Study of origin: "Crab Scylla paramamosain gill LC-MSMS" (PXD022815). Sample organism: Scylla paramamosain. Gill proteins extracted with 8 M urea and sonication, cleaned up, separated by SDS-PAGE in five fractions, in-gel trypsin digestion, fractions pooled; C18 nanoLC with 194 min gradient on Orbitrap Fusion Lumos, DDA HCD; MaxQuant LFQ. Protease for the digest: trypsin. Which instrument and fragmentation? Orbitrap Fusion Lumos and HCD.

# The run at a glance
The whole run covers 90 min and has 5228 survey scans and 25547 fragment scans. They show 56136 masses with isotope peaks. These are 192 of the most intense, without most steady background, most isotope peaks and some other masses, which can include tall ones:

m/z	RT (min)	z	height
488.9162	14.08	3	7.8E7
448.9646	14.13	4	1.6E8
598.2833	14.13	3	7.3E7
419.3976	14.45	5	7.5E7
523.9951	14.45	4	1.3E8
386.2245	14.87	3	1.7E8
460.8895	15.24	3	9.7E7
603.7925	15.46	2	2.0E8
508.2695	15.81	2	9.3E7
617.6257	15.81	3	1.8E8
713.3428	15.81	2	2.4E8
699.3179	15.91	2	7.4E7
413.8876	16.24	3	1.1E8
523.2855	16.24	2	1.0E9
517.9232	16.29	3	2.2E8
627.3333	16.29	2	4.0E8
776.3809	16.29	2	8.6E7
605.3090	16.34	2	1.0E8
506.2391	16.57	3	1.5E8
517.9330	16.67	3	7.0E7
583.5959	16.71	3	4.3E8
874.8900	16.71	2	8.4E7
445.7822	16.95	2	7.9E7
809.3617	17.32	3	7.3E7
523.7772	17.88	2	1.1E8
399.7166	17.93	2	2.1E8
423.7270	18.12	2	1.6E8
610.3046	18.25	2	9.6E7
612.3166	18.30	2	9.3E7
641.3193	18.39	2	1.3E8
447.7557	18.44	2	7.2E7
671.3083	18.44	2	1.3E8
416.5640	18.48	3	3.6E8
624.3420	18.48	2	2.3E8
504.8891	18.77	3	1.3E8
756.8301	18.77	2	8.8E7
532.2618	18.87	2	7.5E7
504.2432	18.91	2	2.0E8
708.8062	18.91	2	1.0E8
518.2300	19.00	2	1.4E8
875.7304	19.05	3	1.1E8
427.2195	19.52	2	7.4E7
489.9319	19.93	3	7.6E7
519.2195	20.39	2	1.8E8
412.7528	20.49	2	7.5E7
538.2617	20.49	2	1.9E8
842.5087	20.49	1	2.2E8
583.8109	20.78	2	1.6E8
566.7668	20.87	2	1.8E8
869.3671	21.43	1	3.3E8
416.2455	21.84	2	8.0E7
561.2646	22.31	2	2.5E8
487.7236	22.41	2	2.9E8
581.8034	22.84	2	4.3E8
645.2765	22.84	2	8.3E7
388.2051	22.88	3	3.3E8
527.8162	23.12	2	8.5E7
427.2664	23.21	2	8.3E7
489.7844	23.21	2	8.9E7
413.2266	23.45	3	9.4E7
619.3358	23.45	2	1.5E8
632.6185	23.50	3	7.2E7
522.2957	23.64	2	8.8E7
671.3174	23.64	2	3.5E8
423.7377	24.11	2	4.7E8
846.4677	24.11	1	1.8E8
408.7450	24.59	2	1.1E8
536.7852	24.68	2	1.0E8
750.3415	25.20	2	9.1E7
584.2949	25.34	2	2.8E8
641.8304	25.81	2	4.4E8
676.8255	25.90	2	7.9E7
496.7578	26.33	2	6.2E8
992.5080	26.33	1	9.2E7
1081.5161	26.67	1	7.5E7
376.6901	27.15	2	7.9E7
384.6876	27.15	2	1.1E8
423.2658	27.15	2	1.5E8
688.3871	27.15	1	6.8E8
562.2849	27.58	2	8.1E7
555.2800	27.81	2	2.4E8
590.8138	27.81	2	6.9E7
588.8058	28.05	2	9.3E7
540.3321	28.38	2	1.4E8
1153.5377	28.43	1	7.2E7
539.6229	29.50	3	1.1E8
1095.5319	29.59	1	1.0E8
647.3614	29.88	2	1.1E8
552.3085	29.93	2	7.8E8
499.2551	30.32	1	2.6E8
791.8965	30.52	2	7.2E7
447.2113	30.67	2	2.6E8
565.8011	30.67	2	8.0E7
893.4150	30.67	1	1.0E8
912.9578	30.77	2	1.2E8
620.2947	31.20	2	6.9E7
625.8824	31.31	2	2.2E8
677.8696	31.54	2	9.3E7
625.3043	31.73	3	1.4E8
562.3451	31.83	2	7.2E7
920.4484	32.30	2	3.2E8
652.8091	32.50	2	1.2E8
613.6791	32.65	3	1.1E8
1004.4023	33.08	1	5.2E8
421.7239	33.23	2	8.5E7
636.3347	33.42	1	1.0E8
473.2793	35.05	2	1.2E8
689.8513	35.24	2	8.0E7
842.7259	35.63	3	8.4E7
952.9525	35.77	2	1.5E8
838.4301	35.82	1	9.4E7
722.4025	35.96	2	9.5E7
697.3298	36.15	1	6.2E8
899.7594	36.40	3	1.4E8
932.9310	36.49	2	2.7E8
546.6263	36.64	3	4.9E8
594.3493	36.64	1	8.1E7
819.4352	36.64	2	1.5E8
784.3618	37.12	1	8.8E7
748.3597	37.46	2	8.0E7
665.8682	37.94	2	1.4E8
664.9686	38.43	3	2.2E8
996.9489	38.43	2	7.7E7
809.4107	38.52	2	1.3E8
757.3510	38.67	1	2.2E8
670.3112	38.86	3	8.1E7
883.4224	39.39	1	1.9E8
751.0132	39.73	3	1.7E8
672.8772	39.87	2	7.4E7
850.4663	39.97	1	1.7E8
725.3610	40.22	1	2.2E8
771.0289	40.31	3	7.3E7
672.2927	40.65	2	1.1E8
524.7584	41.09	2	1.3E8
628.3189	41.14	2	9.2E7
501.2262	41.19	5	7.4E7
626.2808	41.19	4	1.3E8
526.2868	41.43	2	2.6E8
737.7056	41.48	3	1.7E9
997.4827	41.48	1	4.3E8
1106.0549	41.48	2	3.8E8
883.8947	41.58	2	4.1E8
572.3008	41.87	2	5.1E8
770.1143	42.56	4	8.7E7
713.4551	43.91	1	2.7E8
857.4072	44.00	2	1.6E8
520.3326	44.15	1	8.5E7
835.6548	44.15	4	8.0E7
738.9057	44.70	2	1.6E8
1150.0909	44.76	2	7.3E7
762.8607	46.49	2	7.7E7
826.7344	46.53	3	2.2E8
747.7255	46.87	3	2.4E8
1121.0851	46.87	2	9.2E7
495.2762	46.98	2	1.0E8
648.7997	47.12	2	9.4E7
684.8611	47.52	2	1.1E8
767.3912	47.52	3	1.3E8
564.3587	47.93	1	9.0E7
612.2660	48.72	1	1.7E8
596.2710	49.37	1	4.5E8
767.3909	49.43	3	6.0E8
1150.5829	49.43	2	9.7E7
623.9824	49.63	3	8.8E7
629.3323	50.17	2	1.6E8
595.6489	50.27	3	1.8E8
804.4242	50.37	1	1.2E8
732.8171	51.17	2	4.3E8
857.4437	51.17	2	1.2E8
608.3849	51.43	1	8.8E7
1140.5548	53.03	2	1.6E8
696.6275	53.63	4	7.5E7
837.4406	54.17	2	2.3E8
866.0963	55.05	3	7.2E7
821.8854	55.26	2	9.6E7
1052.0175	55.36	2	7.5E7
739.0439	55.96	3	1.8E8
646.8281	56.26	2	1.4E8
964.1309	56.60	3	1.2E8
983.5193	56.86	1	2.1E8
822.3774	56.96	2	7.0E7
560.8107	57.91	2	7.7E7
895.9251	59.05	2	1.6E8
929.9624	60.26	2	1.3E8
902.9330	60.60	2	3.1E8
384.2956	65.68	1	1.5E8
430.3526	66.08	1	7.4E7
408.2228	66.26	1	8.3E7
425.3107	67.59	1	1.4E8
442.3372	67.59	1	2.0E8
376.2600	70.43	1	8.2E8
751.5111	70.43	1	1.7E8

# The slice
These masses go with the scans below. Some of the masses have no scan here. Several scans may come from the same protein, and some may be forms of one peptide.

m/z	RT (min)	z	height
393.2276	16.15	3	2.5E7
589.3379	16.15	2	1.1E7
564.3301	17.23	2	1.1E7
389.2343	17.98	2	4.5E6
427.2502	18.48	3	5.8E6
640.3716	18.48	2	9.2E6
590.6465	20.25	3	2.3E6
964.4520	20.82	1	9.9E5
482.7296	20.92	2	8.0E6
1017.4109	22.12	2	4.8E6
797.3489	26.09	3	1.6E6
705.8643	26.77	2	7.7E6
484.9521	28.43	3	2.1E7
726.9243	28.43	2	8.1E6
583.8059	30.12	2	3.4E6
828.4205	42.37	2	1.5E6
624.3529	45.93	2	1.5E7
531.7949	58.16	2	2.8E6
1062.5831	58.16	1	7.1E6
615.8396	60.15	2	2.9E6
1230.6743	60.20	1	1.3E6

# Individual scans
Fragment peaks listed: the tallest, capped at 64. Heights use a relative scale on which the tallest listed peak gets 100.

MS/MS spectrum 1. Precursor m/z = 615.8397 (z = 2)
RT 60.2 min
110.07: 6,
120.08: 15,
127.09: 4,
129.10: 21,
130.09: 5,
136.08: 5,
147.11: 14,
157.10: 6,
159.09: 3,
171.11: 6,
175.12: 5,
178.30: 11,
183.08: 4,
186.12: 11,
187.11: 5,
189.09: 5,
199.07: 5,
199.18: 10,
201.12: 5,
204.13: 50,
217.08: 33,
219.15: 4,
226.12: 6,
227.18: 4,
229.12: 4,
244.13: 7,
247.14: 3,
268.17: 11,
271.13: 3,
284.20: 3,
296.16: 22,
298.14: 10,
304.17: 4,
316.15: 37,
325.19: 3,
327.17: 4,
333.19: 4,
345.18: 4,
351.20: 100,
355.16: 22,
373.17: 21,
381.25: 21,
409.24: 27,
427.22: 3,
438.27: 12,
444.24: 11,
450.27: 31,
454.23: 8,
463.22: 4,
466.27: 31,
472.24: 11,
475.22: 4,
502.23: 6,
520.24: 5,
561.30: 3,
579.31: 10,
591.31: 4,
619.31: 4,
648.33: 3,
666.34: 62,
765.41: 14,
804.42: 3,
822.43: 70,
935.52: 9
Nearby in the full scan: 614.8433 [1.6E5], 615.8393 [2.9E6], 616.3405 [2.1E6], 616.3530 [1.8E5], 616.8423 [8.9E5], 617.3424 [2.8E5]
Annotation: y3 351.20, y8 822.43, y6 666.34, y2 204.13, internal VSE 316.15, internal SE 217.08, b5 466.27, y4 450.27, b4 409.24, b3 296.16, internal GVSE 373.17, y1-18 129.10, a4 381.25, immonium F 120.08, y1 147.11, y7 765.41, a5 438.27, a3 268.17, y2-18 186.12, internal VSE-18 298.14, y5 579.31, internal LL-28 199.18, y9 935.52, internal GVS 244.13, internal LG 171.11, internal GVS-18 226.12, internal GV 157.10, y2-17 187.11, y1-17 130.09, internal SE-18 199.07, internal EV-28 201.12, internal SE-28 189.09, internal EV 229.12, internal VF-28 219.15, internal LL 227.18, b2 183.08, internal VFG 304.17, y3-18 333.19, internal SEVF 463.22, y5-18 561.30, y8-18 804.42, internal VF 247.14, internal LLG 284.20, y6-18 648.33
Best match: [Gln->pyro-Glu]-QALLGVSEVFGK - 99%
From: Transferrin-like domain-containing protein (O3P69_000894, A0AAW0UVA1)

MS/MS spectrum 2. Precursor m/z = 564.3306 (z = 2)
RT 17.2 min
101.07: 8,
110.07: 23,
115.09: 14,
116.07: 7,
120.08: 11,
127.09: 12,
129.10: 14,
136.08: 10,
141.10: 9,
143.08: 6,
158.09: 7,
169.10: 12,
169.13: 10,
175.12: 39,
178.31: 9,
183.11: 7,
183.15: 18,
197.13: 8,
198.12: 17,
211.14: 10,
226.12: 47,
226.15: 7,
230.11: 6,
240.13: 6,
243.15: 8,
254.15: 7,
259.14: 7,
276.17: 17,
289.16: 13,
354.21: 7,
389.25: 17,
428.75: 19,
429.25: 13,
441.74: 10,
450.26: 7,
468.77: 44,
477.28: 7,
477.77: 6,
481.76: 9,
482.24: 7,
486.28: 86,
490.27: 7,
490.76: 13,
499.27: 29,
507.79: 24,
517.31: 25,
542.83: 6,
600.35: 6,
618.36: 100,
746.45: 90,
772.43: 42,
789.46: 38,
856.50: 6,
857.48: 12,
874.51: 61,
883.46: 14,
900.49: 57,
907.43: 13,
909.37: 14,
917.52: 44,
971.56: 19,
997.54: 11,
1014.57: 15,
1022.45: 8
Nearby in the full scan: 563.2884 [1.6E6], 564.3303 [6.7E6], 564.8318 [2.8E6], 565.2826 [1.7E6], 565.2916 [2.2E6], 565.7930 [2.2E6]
Annotation: y5 618.36, y7-17 900.49, internal PQ 226.12, y7 917.52, y6-17 772.43, y1 175.12, y6 789.46, y8-17^2 499.27, y4 517.31, y8^2 507.79, a2 183.15, y3 389.25, y2 276.17, internal PQ-28 198.12, y8 1014.57, y8-17 997.54, b2 211.14, immonium Q 101.07, y7-18^2 450.26, y2-17 259.14, y1-17 158.09, internal TQ 230.11, y5-18 600.35
Best match: LPQK[Carbamyl]TQITR - 80% or [Carbamyl]-LPQKTQITR - 5%
From: Transferrin-like domain-containing protein (O3P69_000894, A0AAW0UVA1)

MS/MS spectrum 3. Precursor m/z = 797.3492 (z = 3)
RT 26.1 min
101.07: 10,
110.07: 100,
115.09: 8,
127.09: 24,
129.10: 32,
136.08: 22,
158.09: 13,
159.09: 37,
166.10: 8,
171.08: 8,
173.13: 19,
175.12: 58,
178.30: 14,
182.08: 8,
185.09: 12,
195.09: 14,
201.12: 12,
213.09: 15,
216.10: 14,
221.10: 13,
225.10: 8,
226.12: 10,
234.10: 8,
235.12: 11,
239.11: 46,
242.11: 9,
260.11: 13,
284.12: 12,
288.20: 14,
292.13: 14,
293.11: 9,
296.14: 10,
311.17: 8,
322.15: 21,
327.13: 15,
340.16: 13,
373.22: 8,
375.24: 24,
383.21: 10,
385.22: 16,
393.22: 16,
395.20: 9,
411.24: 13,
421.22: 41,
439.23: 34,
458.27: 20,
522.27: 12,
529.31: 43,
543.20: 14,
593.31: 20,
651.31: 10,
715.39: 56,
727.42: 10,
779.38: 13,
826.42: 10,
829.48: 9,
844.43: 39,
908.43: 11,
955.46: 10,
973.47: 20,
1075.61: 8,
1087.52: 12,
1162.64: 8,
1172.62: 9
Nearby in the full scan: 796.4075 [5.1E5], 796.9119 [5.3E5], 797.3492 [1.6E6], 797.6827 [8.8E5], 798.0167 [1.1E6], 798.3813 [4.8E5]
Annotation: immonium H 110.07, y1 175.12, y6-64 715.39, b2 239.11, y5-64 529.31, b4-18 421.22, y7-64 844.43, immonium W 159.09, b4 439.23, y3 375.24, b3-18 322.15, y5 593.31, y8-64 973.47, y4-64 458.27, internal TV-28 173.13, internal PD 213.09, internal PDN 327.13, internal NT 216.10, y2 288.20, internal PDNTD 543.20, a4 411.24, y6 779.38, b2-18 221.10, b3 340.16, y1-17 158.09, y9-64 1087.52, internal TV 201.12, internal PD-28 185.09, y4 522.27, y7 908.43, b6 651.31
Best match: HTTVPDNTDGSNNEEWAM[Oxidation]SLR - 99%
From: Transferrin-like domain-containing protein (O3P69_000894, A0AAW0UVA1)

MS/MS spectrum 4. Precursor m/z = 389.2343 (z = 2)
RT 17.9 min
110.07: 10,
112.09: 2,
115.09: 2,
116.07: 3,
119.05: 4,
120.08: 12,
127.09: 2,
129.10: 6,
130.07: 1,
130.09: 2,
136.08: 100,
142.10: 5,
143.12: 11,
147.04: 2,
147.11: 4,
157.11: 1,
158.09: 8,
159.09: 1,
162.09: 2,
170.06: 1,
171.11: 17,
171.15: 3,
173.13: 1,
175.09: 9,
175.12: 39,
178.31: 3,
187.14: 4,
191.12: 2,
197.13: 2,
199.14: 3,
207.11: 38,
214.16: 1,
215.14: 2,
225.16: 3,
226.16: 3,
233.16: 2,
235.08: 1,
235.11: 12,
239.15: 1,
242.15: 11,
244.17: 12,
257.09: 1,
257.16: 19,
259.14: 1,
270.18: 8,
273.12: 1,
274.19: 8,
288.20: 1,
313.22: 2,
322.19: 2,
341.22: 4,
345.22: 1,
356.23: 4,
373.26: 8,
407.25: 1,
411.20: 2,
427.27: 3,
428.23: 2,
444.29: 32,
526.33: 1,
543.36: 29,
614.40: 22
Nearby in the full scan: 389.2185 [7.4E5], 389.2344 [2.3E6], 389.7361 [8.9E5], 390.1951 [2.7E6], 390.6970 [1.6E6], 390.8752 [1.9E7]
Annotation: immonium Y 136.08, y1 175.12, a2 207.11, y4 444.29, y5 543.36, y6 614.40, y2-17 257.16, internal AV 171.11, b2 235.11, internal AV-28 143.12, internal AVA 242.15, internal VAV 270.18, y3 373.26, y1-17 158.09, y2 274.19, y3-17 356.23, internal AVAV 341.22, internal VV-28 171.15, y4-17 427.27, internal VV 199.14, immonium R-17 112.09, y5-17 526.33, y1-18 157.11
Best match: YAVAVVR - 99%
From: Transferrin-like domain-containing protein (O3P69_000894, A0AAW0UVA1)

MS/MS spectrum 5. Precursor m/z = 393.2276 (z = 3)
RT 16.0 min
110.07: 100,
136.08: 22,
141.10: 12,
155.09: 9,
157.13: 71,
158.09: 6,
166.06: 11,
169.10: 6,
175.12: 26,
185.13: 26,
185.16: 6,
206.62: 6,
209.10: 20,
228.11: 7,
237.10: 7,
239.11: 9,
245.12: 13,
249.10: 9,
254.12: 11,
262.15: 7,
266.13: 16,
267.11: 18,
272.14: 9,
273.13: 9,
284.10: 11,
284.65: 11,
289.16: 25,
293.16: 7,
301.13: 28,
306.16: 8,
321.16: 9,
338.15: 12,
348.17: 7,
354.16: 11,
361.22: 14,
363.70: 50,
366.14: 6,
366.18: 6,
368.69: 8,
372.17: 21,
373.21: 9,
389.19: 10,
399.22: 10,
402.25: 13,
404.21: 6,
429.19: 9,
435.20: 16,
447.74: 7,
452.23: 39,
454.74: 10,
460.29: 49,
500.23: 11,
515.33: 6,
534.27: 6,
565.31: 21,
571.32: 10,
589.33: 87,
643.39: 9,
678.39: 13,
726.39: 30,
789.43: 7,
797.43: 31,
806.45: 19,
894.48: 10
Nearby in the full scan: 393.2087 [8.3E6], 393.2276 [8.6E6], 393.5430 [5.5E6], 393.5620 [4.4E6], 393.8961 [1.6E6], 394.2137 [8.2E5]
Annotation: immonium H 110.07, y5 589.33, a2 157.13, y6^2 363.70, y4 460.29, y7 797.43, y6 726.39, b2 185.13, y1 175.12, internal AH 209.10, internal HE 267.11, internal PAHE 435.20, y3 361.22, y2-17 245.12, internal PA-28 141.10, internal AHE 338.15, y8 894.48, y5-18 571.32, y7^2 399.22, internal HE-18 249.10, internal HE-28 239.11, internal PAH 306.16, y8^2 447.74, y2 262.15, internal HEV-18 348.17, y1-17 158.09, internal PAHEV 534.27, internal HEV 366.18, internal PA 169.10
Best match: ALVPAHEVVSR - 99%
From: Transferrin-like domain-containing protein (O3P69_000894, A0AAW0UVA1)

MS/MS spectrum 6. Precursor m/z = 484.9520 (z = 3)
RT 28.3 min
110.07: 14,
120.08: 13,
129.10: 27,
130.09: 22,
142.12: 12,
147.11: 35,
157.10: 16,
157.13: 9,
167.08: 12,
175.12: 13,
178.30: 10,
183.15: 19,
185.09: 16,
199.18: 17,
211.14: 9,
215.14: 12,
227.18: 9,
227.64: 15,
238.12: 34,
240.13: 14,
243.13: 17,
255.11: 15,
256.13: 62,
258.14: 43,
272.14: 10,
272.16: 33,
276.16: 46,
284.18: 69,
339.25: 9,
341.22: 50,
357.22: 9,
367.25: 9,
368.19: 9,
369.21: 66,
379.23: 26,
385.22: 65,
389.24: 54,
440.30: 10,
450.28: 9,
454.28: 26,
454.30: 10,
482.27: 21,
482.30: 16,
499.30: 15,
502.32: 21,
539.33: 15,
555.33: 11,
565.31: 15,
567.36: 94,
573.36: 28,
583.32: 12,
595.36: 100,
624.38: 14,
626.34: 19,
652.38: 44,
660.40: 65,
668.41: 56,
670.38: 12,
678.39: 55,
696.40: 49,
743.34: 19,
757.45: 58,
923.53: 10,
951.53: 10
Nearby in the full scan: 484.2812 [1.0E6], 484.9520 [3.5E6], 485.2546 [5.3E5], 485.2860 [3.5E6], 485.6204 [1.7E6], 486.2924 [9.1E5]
Annotation: b5 595.36, a5 567.36, internal PSAI 369.21, b3 385.22, y6 660.40, internal PSA 256.13, y7 757.45, a6 668.41, b6-18 678.39, y3 389.24, b6 696.40, y2 276.16, y2-18 258.14, y1 147.11, internal PSA-18 238.12, internal SAI 272.16, y5 573.36, y1-18 129.10, y7^2 379.23, a4 454.28, y1-17 130.09, b4 482.27, y4 502.32, internal PL-28 183.15, internal II-28 199.18, internal IE 243.13, internal PSAII 482.30, internal PS 185.09, internal PS-28 157.10, internal LT 215.14, y12^2 670.38, internal PS-18 167.08, a9 923.53, b9 951.53, internal DR 272.14, internal RPL 367.25, b3-17 368.19, internal PL 211.14, internal II 227.18, a3 357.22
Best match: LDRPLTPSAIIEK - 99%
From: Transferrin-like domain-containing protein (O3P69_000894, A0AAW0UVA1)

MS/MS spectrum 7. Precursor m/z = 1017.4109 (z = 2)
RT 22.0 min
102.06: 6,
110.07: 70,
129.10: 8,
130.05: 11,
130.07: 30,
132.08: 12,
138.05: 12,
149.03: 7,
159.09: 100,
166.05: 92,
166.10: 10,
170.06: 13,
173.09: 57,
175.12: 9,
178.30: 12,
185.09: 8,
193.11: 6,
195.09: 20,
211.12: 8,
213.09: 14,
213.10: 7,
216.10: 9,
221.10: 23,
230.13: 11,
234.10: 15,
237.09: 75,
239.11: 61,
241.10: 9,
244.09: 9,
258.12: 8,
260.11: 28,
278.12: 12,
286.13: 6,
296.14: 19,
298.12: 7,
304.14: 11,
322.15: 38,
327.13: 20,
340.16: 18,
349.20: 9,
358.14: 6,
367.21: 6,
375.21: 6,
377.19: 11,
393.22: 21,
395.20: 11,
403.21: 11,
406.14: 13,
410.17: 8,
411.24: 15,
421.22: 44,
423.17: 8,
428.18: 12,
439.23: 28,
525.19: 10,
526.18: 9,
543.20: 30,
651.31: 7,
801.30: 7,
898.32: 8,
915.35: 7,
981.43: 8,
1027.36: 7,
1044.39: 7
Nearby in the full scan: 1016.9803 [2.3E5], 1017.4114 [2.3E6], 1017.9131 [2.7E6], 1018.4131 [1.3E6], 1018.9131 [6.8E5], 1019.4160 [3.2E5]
Compared with scan 3, the neutral mass is about 356.22 Da lighter. The peaks in common include scan 3's b2, b3, b4 and b6. Moved by the same mass: that scan's y4 to 166.05 (y1 here), y5 to 237.09 (y2 here), y6 to 423.17 (y3 here).
Annotation: immonium W 159.09, y1 166.05, y2 237.09, immonium H 110.07, b2 239.11, y2-64 173.09, b4-18 421.22, b3-18 322.15, internal PDNTD 543.20, b4 439.23, b2-18 221.10, internal PDN 327.13, b3 340.16, a4 411.24, internal PD 213.09, internal PDNT 428.18, internal WA-28 230.13, internal NE 244.09, internal NT 216.10, internal WA 258.12, internal PD-28 185.09, b9 981.43, a2 211.12, y3 423.17, b6 651.31, internal NNE 358.14, immonium E 102.06
Best match: HTTVPDNTDGSNNEEWAM[Oxidation] - 90%
From: Transferrin-like domain-containing protein (O3P69_000894, A0AAW0UVA1)

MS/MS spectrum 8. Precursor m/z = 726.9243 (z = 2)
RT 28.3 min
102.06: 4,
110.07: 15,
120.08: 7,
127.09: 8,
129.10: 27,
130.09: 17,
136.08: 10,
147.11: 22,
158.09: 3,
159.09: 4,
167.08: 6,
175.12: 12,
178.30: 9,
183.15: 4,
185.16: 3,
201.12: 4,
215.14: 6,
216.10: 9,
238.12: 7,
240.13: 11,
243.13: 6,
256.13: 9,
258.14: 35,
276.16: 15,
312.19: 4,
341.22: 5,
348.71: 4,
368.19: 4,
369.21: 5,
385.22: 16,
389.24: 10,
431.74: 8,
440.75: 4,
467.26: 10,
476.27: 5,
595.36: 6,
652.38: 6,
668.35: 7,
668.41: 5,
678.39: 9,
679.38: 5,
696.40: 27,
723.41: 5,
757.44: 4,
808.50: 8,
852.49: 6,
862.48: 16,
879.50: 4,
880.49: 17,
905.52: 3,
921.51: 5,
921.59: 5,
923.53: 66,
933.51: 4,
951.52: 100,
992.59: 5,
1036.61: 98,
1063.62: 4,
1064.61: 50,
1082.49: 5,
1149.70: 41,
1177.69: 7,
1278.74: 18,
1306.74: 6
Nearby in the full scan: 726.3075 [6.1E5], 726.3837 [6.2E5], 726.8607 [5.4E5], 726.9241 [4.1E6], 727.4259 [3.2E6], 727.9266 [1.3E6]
The same neutral mass as scan 6, at another charge and at about the same time. Shared peaks include that scan's b3, b5, b6, b9, y1, y2, y3 and y7.
Annotation: b9 951.52, a10 1036.61, a9 923.53, b10 1064.61, a11 1149.70, y2-18 258.14, b6 696.40, y1-18 129.10, y1 147.11, a12 1278.74, y1-17 130.09, b8 880.49, b3 385.22, b8-18 862.48, y2 276.16, y3 389.24, b9-18^2 467.26, b6-18 678.39, internal PSA 256.13, b8-18^2 431.74, b11 1177.69, internal PSA-18 238.12, b12 1306.74, a8 852.49, internal IE 243.13, b5 595.36, internal LT 215.14, internal PSAI 369.21, b9^2 476.27, a6 668.41, b6-17 679.38, internal PLT 312.19, a2 201.12, y7 757.44, b8^2 440.75, b6^2 348.71, immonium E 102.06, b3-17 368.19, b9-18 933.51
Best match: LDRPLTPSAIIEK - 99%
From: Transferrin-like domain-containing protein (O3P69_000894, A0AAW0UVA1)

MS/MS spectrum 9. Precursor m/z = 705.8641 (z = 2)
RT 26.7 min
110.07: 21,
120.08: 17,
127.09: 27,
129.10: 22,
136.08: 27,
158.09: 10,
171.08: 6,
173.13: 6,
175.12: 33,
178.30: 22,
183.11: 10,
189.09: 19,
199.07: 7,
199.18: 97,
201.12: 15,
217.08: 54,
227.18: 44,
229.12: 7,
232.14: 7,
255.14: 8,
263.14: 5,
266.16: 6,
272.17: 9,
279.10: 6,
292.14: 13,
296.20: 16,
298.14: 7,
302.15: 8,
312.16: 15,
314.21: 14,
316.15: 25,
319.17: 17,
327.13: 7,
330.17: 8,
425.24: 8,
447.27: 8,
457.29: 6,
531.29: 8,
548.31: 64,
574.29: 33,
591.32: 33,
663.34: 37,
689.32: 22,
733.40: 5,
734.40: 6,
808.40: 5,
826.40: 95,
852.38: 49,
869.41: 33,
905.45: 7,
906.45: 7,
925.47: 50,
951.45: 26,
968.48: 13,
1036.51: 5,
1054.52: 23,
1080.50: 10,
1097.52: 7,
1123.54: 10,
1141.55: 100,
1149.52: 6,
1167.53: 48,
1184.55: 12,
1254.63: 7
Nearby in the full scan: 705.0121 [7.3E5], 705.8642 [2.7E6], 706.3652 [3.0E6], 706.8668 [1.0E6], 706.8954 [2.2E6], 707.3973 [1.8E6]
Annotation: -
Best match: no confident match

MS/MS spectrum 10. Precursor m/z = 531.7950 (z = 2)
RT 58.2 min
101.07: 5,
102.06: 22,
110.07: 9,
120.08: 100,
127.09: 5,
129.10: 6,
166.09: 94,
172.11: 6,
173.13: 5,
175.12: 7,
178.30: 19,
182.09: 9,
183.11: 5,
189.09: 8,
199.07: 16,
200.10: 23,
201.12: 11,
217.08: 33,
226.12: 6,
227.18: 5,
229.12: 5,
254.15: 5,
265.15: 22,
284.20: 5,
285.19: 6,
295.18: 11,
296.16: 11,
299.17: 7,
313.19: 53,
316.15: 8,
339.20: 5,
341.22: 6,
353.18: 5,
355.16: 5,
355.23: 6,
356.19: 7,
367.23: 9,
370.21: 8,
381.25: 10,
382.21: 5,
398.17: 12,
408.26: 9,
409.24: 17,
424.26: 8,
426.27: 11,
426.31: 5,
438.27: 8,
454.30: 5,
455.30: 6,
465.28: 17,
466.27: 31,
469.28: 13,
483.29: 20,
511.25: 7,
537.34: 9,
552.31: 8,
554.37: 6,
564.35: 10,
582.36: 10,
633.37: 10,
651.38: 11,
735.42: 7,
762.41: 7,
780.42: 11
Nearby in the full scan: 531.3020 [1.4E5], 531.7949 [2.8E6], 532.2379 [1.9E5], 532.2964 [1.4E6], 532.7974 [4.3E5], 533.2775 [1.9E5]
Annotation: immonium F 120.08, y1 166.09, b3 313.19, internal SE 217.08, b5-17 466.27, b2 200.10, y2 265.15, immonium E 102.06, b5 483.29, b4-17 409.24, b5-18 465.28, internal SE-18 199.07, b7-18 651.38, b3-17 296.16, b3-18 295.18, internal EV-28 201.12, b4 426.27, b8-18 780.42, b6 582.36, b6-18 564.35, b4-18 408.26, b2-18 182.09, internal VSE 316.15, internal SE-28 189.09, a6 554.37, a5 455.30, internal ALLG 355.23, a3 285.19, a2 172.11, internal EV 229.12, internal LL 227.18, internal LLG 284.20, a1 101.07
Best match: QALLGVSEVF - 99%
From: Transferrin-like domain-containing protein (O3P69_000894, A0AAW0UVA1)

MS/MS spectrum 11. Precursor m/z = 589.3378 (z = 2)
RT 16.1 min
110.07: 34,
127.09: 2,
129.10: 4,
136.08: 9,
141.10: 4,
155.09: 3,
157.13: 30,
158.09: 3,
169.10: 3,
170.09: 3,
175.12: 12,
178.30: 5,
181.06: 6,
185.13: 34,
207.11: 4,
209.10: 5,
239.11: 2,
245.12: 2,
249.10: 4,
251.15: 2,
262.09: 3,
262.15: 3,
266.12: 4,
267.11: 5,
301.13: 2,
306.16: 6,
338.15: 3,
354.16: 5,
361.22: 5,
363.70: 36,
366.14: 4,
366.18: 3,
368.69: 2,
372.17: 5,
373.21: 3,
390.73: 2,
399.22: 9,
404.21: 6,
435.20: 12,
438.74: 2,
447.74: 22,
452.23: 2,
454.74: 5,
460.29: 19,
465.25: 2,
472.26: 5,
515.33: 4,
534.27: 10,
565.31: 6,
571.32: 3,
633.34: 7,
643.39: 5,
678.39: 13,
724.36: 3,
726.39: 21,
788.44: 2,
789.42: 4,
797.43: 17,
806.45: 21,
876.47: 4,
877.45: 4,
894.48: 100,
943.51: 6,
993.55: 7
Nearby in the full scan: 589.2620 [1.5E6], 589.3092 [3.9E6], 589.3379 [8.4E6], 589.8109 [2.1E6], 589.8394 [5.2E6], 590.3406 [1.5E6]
Same neutral mass as scan 5, in a different charge state and at about the same time. Shared peaks include that scan's y3, y4, y6, y6^2, y7, y7^2, y8 and y8^2.
Annotation: y8 894.48, y6^2 363.70, b2 185.13, immonium H 110.07, a2 157.13, y8^2 447.74, y6 726.39, y4 460.29, y7 797.43, internal PAHE 435.20, y1 175.12, internal PAHEV 534.27, y7^2 399.22, y9 993.55, internal PAHEVV 633.34, internal PAH 306.16, internal AH 209.10, internal HE 267.11, y3 361.22, internal PA-28 141.10, y8-17 877.45, y8-18 876.47, internal HE-18 249.10, y2 262.15, internal PA 169.10, internal AHE 338.15, y5-18 571.32, y1-17 158.09, internal HEV 366.18, y8-18^2 438.74, y2-17 245.12, internal HEVV 465.25, internal HE-28 239.11
Best match: ALVPAHEVVSR - 99%
From: Transferrin-like domain-containing protein (O3P69_000894, A0AAW0UVA1)

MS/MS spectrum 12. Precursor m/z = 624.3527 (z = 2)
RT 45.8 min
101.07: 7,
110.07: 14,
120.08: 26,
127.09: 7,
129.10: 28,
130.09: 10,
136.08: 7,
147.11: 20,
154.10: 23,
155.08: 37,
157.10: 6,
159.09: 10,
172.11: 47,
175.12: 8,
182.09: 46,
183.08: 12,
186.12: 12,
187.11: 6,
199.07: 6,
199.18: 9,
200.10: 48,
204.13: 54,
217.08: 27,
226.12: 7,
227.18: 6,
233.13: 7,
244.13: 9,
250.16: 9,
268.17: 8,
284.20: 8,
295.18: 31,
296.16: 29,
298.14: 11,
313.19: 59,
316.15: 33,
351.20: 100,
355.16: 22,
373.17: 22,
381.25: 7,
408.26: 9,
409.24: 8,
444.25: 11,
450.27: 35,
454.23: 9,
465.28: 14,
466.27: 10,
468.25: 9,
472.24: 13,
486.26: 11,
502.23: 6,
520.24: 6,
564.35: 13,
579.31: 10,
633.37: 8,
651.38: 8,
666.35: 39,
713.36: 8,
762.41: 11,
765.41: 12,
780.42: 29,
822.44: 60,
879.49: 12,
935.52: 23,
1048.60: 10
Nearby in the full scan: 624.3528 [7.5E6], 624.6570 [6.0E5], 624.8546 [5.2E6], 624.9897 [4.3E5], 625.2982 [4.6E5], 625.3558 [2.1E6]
Against scan 1, this peptide measures about 17.03 Da heavier. Shared peaks include that scan's y2, y3, y4, y5, y6, y7, y8 and y9. Moved by the same mass: that scan's b2 to 200.10, b3 to 313.19.
Annotation: y3 351.20, y8 822.44, b3 313.19, y2 204.13, b2 200.10, a2 172.11, b2-18 182.09, y6 666.35, y4 450.27, internal VSE 316.15, b3-18 295.18, b3-17 296.16, b8-18 780.42, y1-18 129.10, internal SE 217.08, immonium F 120.08, y9 935.52, internal GVSE 373.17, y1 147.11, b5-18 465.28, b6-18 564.35, b2-17 183.08, y2-18 186.12, b9-18 879.49, y7 765.41, internal VSE-18 298.14, y10 1048.60, y5 579.31, y1-17 130.09, b5-17 466.27, internal LL-28 199.18, b4-18 408.26, internal GVS 244.13, b4-17 409.24, internal LLG 284.20, b7-18 651.38, a1 101.07, internal GVS-18 226.12, y2-17 187.11, internal GV 157.10, internal SE-18 199.07, internal LL 227.18
Best match: QALLGVSEVFGK - 99%
From: Transferrin-like domain-containing protein (O3P69_000894, A0AAW0UVA1)

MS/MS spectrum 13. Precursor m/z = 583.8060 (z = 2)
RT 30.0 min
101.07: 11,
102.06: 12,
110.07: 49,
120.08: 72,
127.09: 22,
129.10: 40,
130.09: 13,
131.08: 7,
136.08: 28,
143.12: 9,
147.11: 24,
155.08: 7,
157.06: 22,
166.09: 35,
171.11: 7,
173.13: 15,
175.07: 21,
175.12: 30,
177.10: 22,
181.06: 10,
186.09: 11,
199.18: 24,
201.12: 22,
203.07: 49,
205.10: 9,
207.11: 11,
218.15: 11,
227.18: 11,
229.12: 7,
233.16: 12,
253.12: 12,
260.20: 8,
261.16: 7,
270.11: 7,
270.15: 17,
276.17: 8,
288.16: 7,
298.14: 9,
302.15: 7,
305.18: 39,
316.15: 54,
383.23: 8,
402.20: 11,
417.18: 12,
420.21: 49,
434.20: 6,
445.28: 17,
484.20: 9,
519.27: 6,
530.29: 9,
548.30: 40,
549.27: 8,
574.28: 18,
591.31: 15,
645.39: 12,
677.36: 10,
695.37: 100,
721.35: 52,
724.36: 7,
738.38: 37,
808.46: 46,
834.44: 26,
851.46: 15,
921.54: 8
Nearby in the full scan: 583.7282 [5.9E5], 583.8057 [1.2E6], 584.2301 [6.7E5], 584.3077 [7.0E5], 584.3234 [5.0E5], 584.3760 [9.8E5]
Annotation: immonium F 120.08, b3 316.15, y6-17 721.35, y4 420.21, b2 203.07, y1-18 129.10, y3 305.18, y6 738.38, y7-17 834.44, y1 147.11, internal LL-28 199.18, y2-17 201.12, a2 175.07, y5-17 574.28, y7 851.46, y5 591.31, y1-17 130.09, internal LF-28 233.16, y2 218.15, y4-18 402.20, internal LL 227.18, b3-18 298.14, internal DL 229.12, internal LF 261.16, a3 288.16, internal FK[Carbamyl]D 434.20
Best match: SDLLFK[Carbamyl]DSAK - 90%
From: Transferrin-like domain-containing protein (O3P69_000894, A0AAW0UVA1)

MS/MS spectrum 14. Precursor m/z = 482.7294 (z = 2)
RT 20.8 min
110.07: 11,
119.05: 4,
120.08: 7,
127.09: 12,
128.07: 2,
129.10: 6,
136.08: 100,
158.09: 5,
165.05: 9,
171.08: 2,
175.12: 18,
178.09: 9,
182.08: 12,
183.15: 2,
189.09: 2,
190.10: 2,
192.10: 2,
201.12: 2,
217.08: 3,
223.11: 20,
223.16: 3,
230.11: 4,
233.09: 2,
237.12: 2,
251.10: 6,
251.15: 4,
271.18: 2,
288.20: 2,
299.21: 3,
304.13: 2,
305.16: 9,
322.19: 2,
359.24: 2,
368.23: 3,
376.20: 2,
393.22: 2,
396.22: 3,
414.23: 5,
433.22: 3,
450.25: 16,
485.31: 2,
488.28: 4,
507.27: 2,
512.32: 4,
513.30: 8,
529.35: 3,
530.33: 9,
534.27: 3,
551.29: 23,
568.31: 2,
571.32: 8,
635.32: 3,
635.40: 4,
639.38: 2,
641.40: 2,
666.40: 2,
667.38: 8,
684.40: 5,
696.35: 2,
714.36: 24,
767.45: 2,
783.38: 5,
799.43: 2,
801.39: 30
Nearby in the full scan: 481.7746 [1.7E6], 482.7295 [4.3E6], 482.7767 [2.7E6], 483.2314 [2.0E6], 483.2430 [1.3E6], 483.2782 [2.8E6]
Annotation: immonium Y 136.08, y7 801.39, y6 714.36, y5 551.29, a2 223.11, y1 175.12, y4 450.25, y2-17 305.16, immonium F 120.08, b2 251.10, y1-17 158.09, y7-18 783.38, internal TGA 230.11, y4-17 433.22, y5-17 534.27, y2 322.19, b2-18 233.09, y3-17 376.20, y3 393.22, y6-18 696.35
Best match: YSYTGAFR - 99%
From: Transferrin-like domain-containing protein (O3P69_000894, A0AAW0UVA1)

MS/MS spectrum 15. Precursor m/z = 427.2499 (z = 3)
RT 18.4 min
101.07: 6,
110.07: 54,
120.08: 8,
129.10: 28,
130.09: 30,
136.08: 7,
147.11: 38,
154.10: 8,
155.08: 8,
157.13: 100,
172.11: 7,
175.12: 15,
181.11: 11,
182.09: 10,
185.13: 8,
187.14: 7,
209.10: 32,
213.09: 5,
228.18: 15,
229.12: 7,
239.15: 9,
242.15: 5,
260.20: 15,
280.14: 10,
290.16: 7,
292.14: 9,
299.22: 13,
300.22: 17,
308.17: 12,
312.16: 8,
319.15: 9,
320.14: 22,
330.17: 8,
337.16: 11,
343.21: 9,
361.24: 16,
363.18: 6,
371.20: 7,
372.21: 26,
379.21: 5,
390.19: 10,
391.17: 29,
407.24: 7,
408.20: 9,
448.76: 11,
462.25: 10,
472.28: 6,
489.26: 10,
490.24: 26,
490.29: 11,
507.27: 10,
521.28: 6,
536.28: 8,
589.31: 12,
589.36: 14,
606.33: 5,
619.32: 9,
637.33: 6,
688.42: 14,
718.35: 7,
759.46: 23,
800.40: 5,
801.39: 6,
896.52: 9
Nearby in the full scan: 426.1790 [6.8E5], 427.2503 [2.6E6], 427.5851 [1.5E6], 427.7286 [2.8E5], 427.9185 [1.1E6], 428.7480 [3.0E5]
Annotation: a2 157.13, immonium H 110.07, y1 147.11, y1-17 130.09, y1-18 129.10, y7 759.46, y3 361.24, y2 260.20, y5 589.36, y6 688.42, internal HAV 308.17, y8^2 448.76, y4 490.29, internal QAH 337.16, internal AHA 280.14, internal QAHA 408.20, y8 896.52, b2 185.13, internal VET 330.17, internal VET-18 312.16, internal HAVV 407.24, y4-18 472.28, immonium Q 101.07, b5 521.28, internal AHAV 379.21
Best match: AIQAHAVVETLK - 99%
From: Transferrin-like domain-containing protein (O3P69_000894, A0AAW0UVA1)

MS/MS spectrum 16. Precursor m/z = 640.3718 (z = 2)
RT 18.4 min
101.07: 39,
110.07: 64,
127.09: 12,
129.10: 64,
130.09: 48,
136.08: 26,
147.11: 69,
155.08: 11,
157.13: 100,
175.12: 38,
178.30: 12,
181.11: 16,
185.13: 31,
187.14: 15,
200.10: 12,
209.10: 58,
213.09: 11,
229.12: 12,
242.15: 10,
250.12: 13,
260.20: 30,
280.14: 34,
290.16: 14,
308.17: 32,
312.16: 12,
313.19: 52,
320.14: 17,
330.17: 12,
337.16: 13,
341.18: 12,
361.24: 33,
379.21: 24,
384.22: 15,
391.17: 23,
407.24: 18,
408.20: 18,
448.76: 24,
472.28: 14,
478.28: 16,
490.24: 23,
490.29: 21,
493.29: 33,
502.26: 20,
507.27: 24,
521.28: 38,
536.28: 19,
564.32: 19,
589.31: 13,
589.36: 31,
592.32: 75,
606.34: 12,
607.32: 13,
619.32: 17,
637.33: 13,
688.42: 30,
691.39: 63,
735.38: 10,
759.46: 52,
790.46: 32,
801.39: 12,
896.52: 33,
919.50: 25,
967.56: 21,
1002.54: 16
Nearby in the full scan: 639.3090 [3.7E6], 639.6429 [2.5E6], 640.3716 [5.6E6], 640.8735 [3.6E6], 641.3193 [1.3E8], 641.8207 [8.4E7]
Same neutral mass as scan 15, in a different charge state and at about the same time. Shared peaks include scan 15's y2, y3, y4, y5, y6, y7, y8 and y8^2.
Annotation: a2 157.13, b6 592.32, y1 147.11, immonium H 110.07, y1-18 129.10, b7 691.39, internal AH 209.10, y7 759.46, b3 313.19, y1-17 130.09, immonium Q 101.07, b5 521.28, internal AHA 280.14, a5 493.29, y8 896.52, y3 361.24, b8 790.46, internal HAV 308.17, b2 185.13, y5 589.36, y2 260.20, y6 688.42, b9 919.50, y8^2 448.76, internal AHAV 379.21, y9 967.56, y4 490.29, b10-17^2 502.26, a6 564.32, internal QAHA 408.20, internal HAVV 407.24, internal AH-28 181.11, b10-18 1002.54, b4 384.22, y4-18 472.28, internal QAH 337.16, internal VET 330.17, internal VE 229.12, internal VET-18 312.16, internal QA 200.10, internal IQ 242.15
Best match: AIQAHAVVETLK - 99%
From: Transferrin-like domain-containing protein (O3P69_000894, A0AAW0UVA1)

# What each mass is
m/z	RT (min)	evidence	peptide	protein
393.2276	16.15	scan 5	ALVPAHEVVSR	Transferrin-like domain-containing protein (A0AAW0UVA1)
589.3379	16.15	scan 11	ALVPAHEVVSR	Transferrin-like domain-containing protein (A0AAW0UVA1)
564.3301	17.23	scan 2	LPQK[Carbamyl]TQITR (site uncertain)	Transferrin-like domain-containing protein (A0AAW0UVA1)
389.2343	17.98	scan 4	YAVAVVR	Transferrin-like domain-containing protein (A0AAW0UVA1)
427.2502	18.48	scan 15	AIQAHAVVETLK	Transferrin-like domain-containing protein (A0AAW0UVA1)
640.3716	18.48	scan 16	AIQAHAVVETLK	Transferrin-like domain-containing protein (A0AAW0UVA1)
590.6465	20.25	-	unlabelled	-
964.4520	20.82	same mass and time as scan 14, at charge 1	YSYTGAFR	Transferrin-like domain-containing protein (A0AAW0UVA1)
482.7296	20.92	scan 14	YSYTGAFR	Transferrin-like domain-containing protein (A0AAW0UVA1)
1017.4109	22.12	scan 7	HTTVPDNTDGSNNEEWAM[Oxidation]	Transferrin-like domain-containing protein (A0AAW0UVA1)
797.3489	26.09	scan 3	HTTVPDNTDGSNNEEWAM[Oxidation]SLR	Transferrin-like domain-containing protein (A0AAW0UVA1)
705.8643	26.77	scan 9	unlabelled	-
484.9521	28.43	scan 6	LDRPLTPSAIIEK	Transferrin-like domain-containing protein (A0AAW0UVA1)
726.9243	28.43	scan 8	LDRPLTPSAIIEK	Transferrin-like domain-containing protein (A0AAW0UVA1)
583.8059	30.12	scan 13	SDLLFK[Carbamyl]DSAK	Transferrin-like domain-containing protein (A0AAW0UVA1)
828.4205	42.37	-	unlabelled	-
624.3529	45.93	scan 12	QALLGVSEVFGK	Transferrin-like domain-containing protein (A0AAW0UVA1)
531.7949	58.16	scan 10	QALLGVSEVF	Transferrin-like domain-containing protein (A0AAW0UVA1)
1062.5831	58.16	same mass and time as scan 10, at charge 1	QALLGVSEVF	Transferrin-like domain-containing protein (A0AAW0UVA1)
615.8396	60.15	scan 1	[Gln->pyro-Glu]-QALLGVSEVFGK	Transferrin-like domain-containing protein (A0AAW0UVA1)
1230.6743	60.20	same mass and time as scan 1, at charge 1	[Gln->pyro-Glu]-QALLGVSEVFGK	Transferrin-like domain-containing protein (A0AAW0UVA1)

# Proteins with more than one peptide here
- Scans 1, 2, 3, 4, 5, 6, 7, 8, 10, 11, 12, 13, 14, 15 and 16: 11 peptides of Transferrin-like domain-containing protein (O3P69_000894, A0AAW0UVA1). These scans cover residues 344-377, 479-485, 585-592, 606-626, 654-664, 676-687 and 705-714 of its 1377 residues.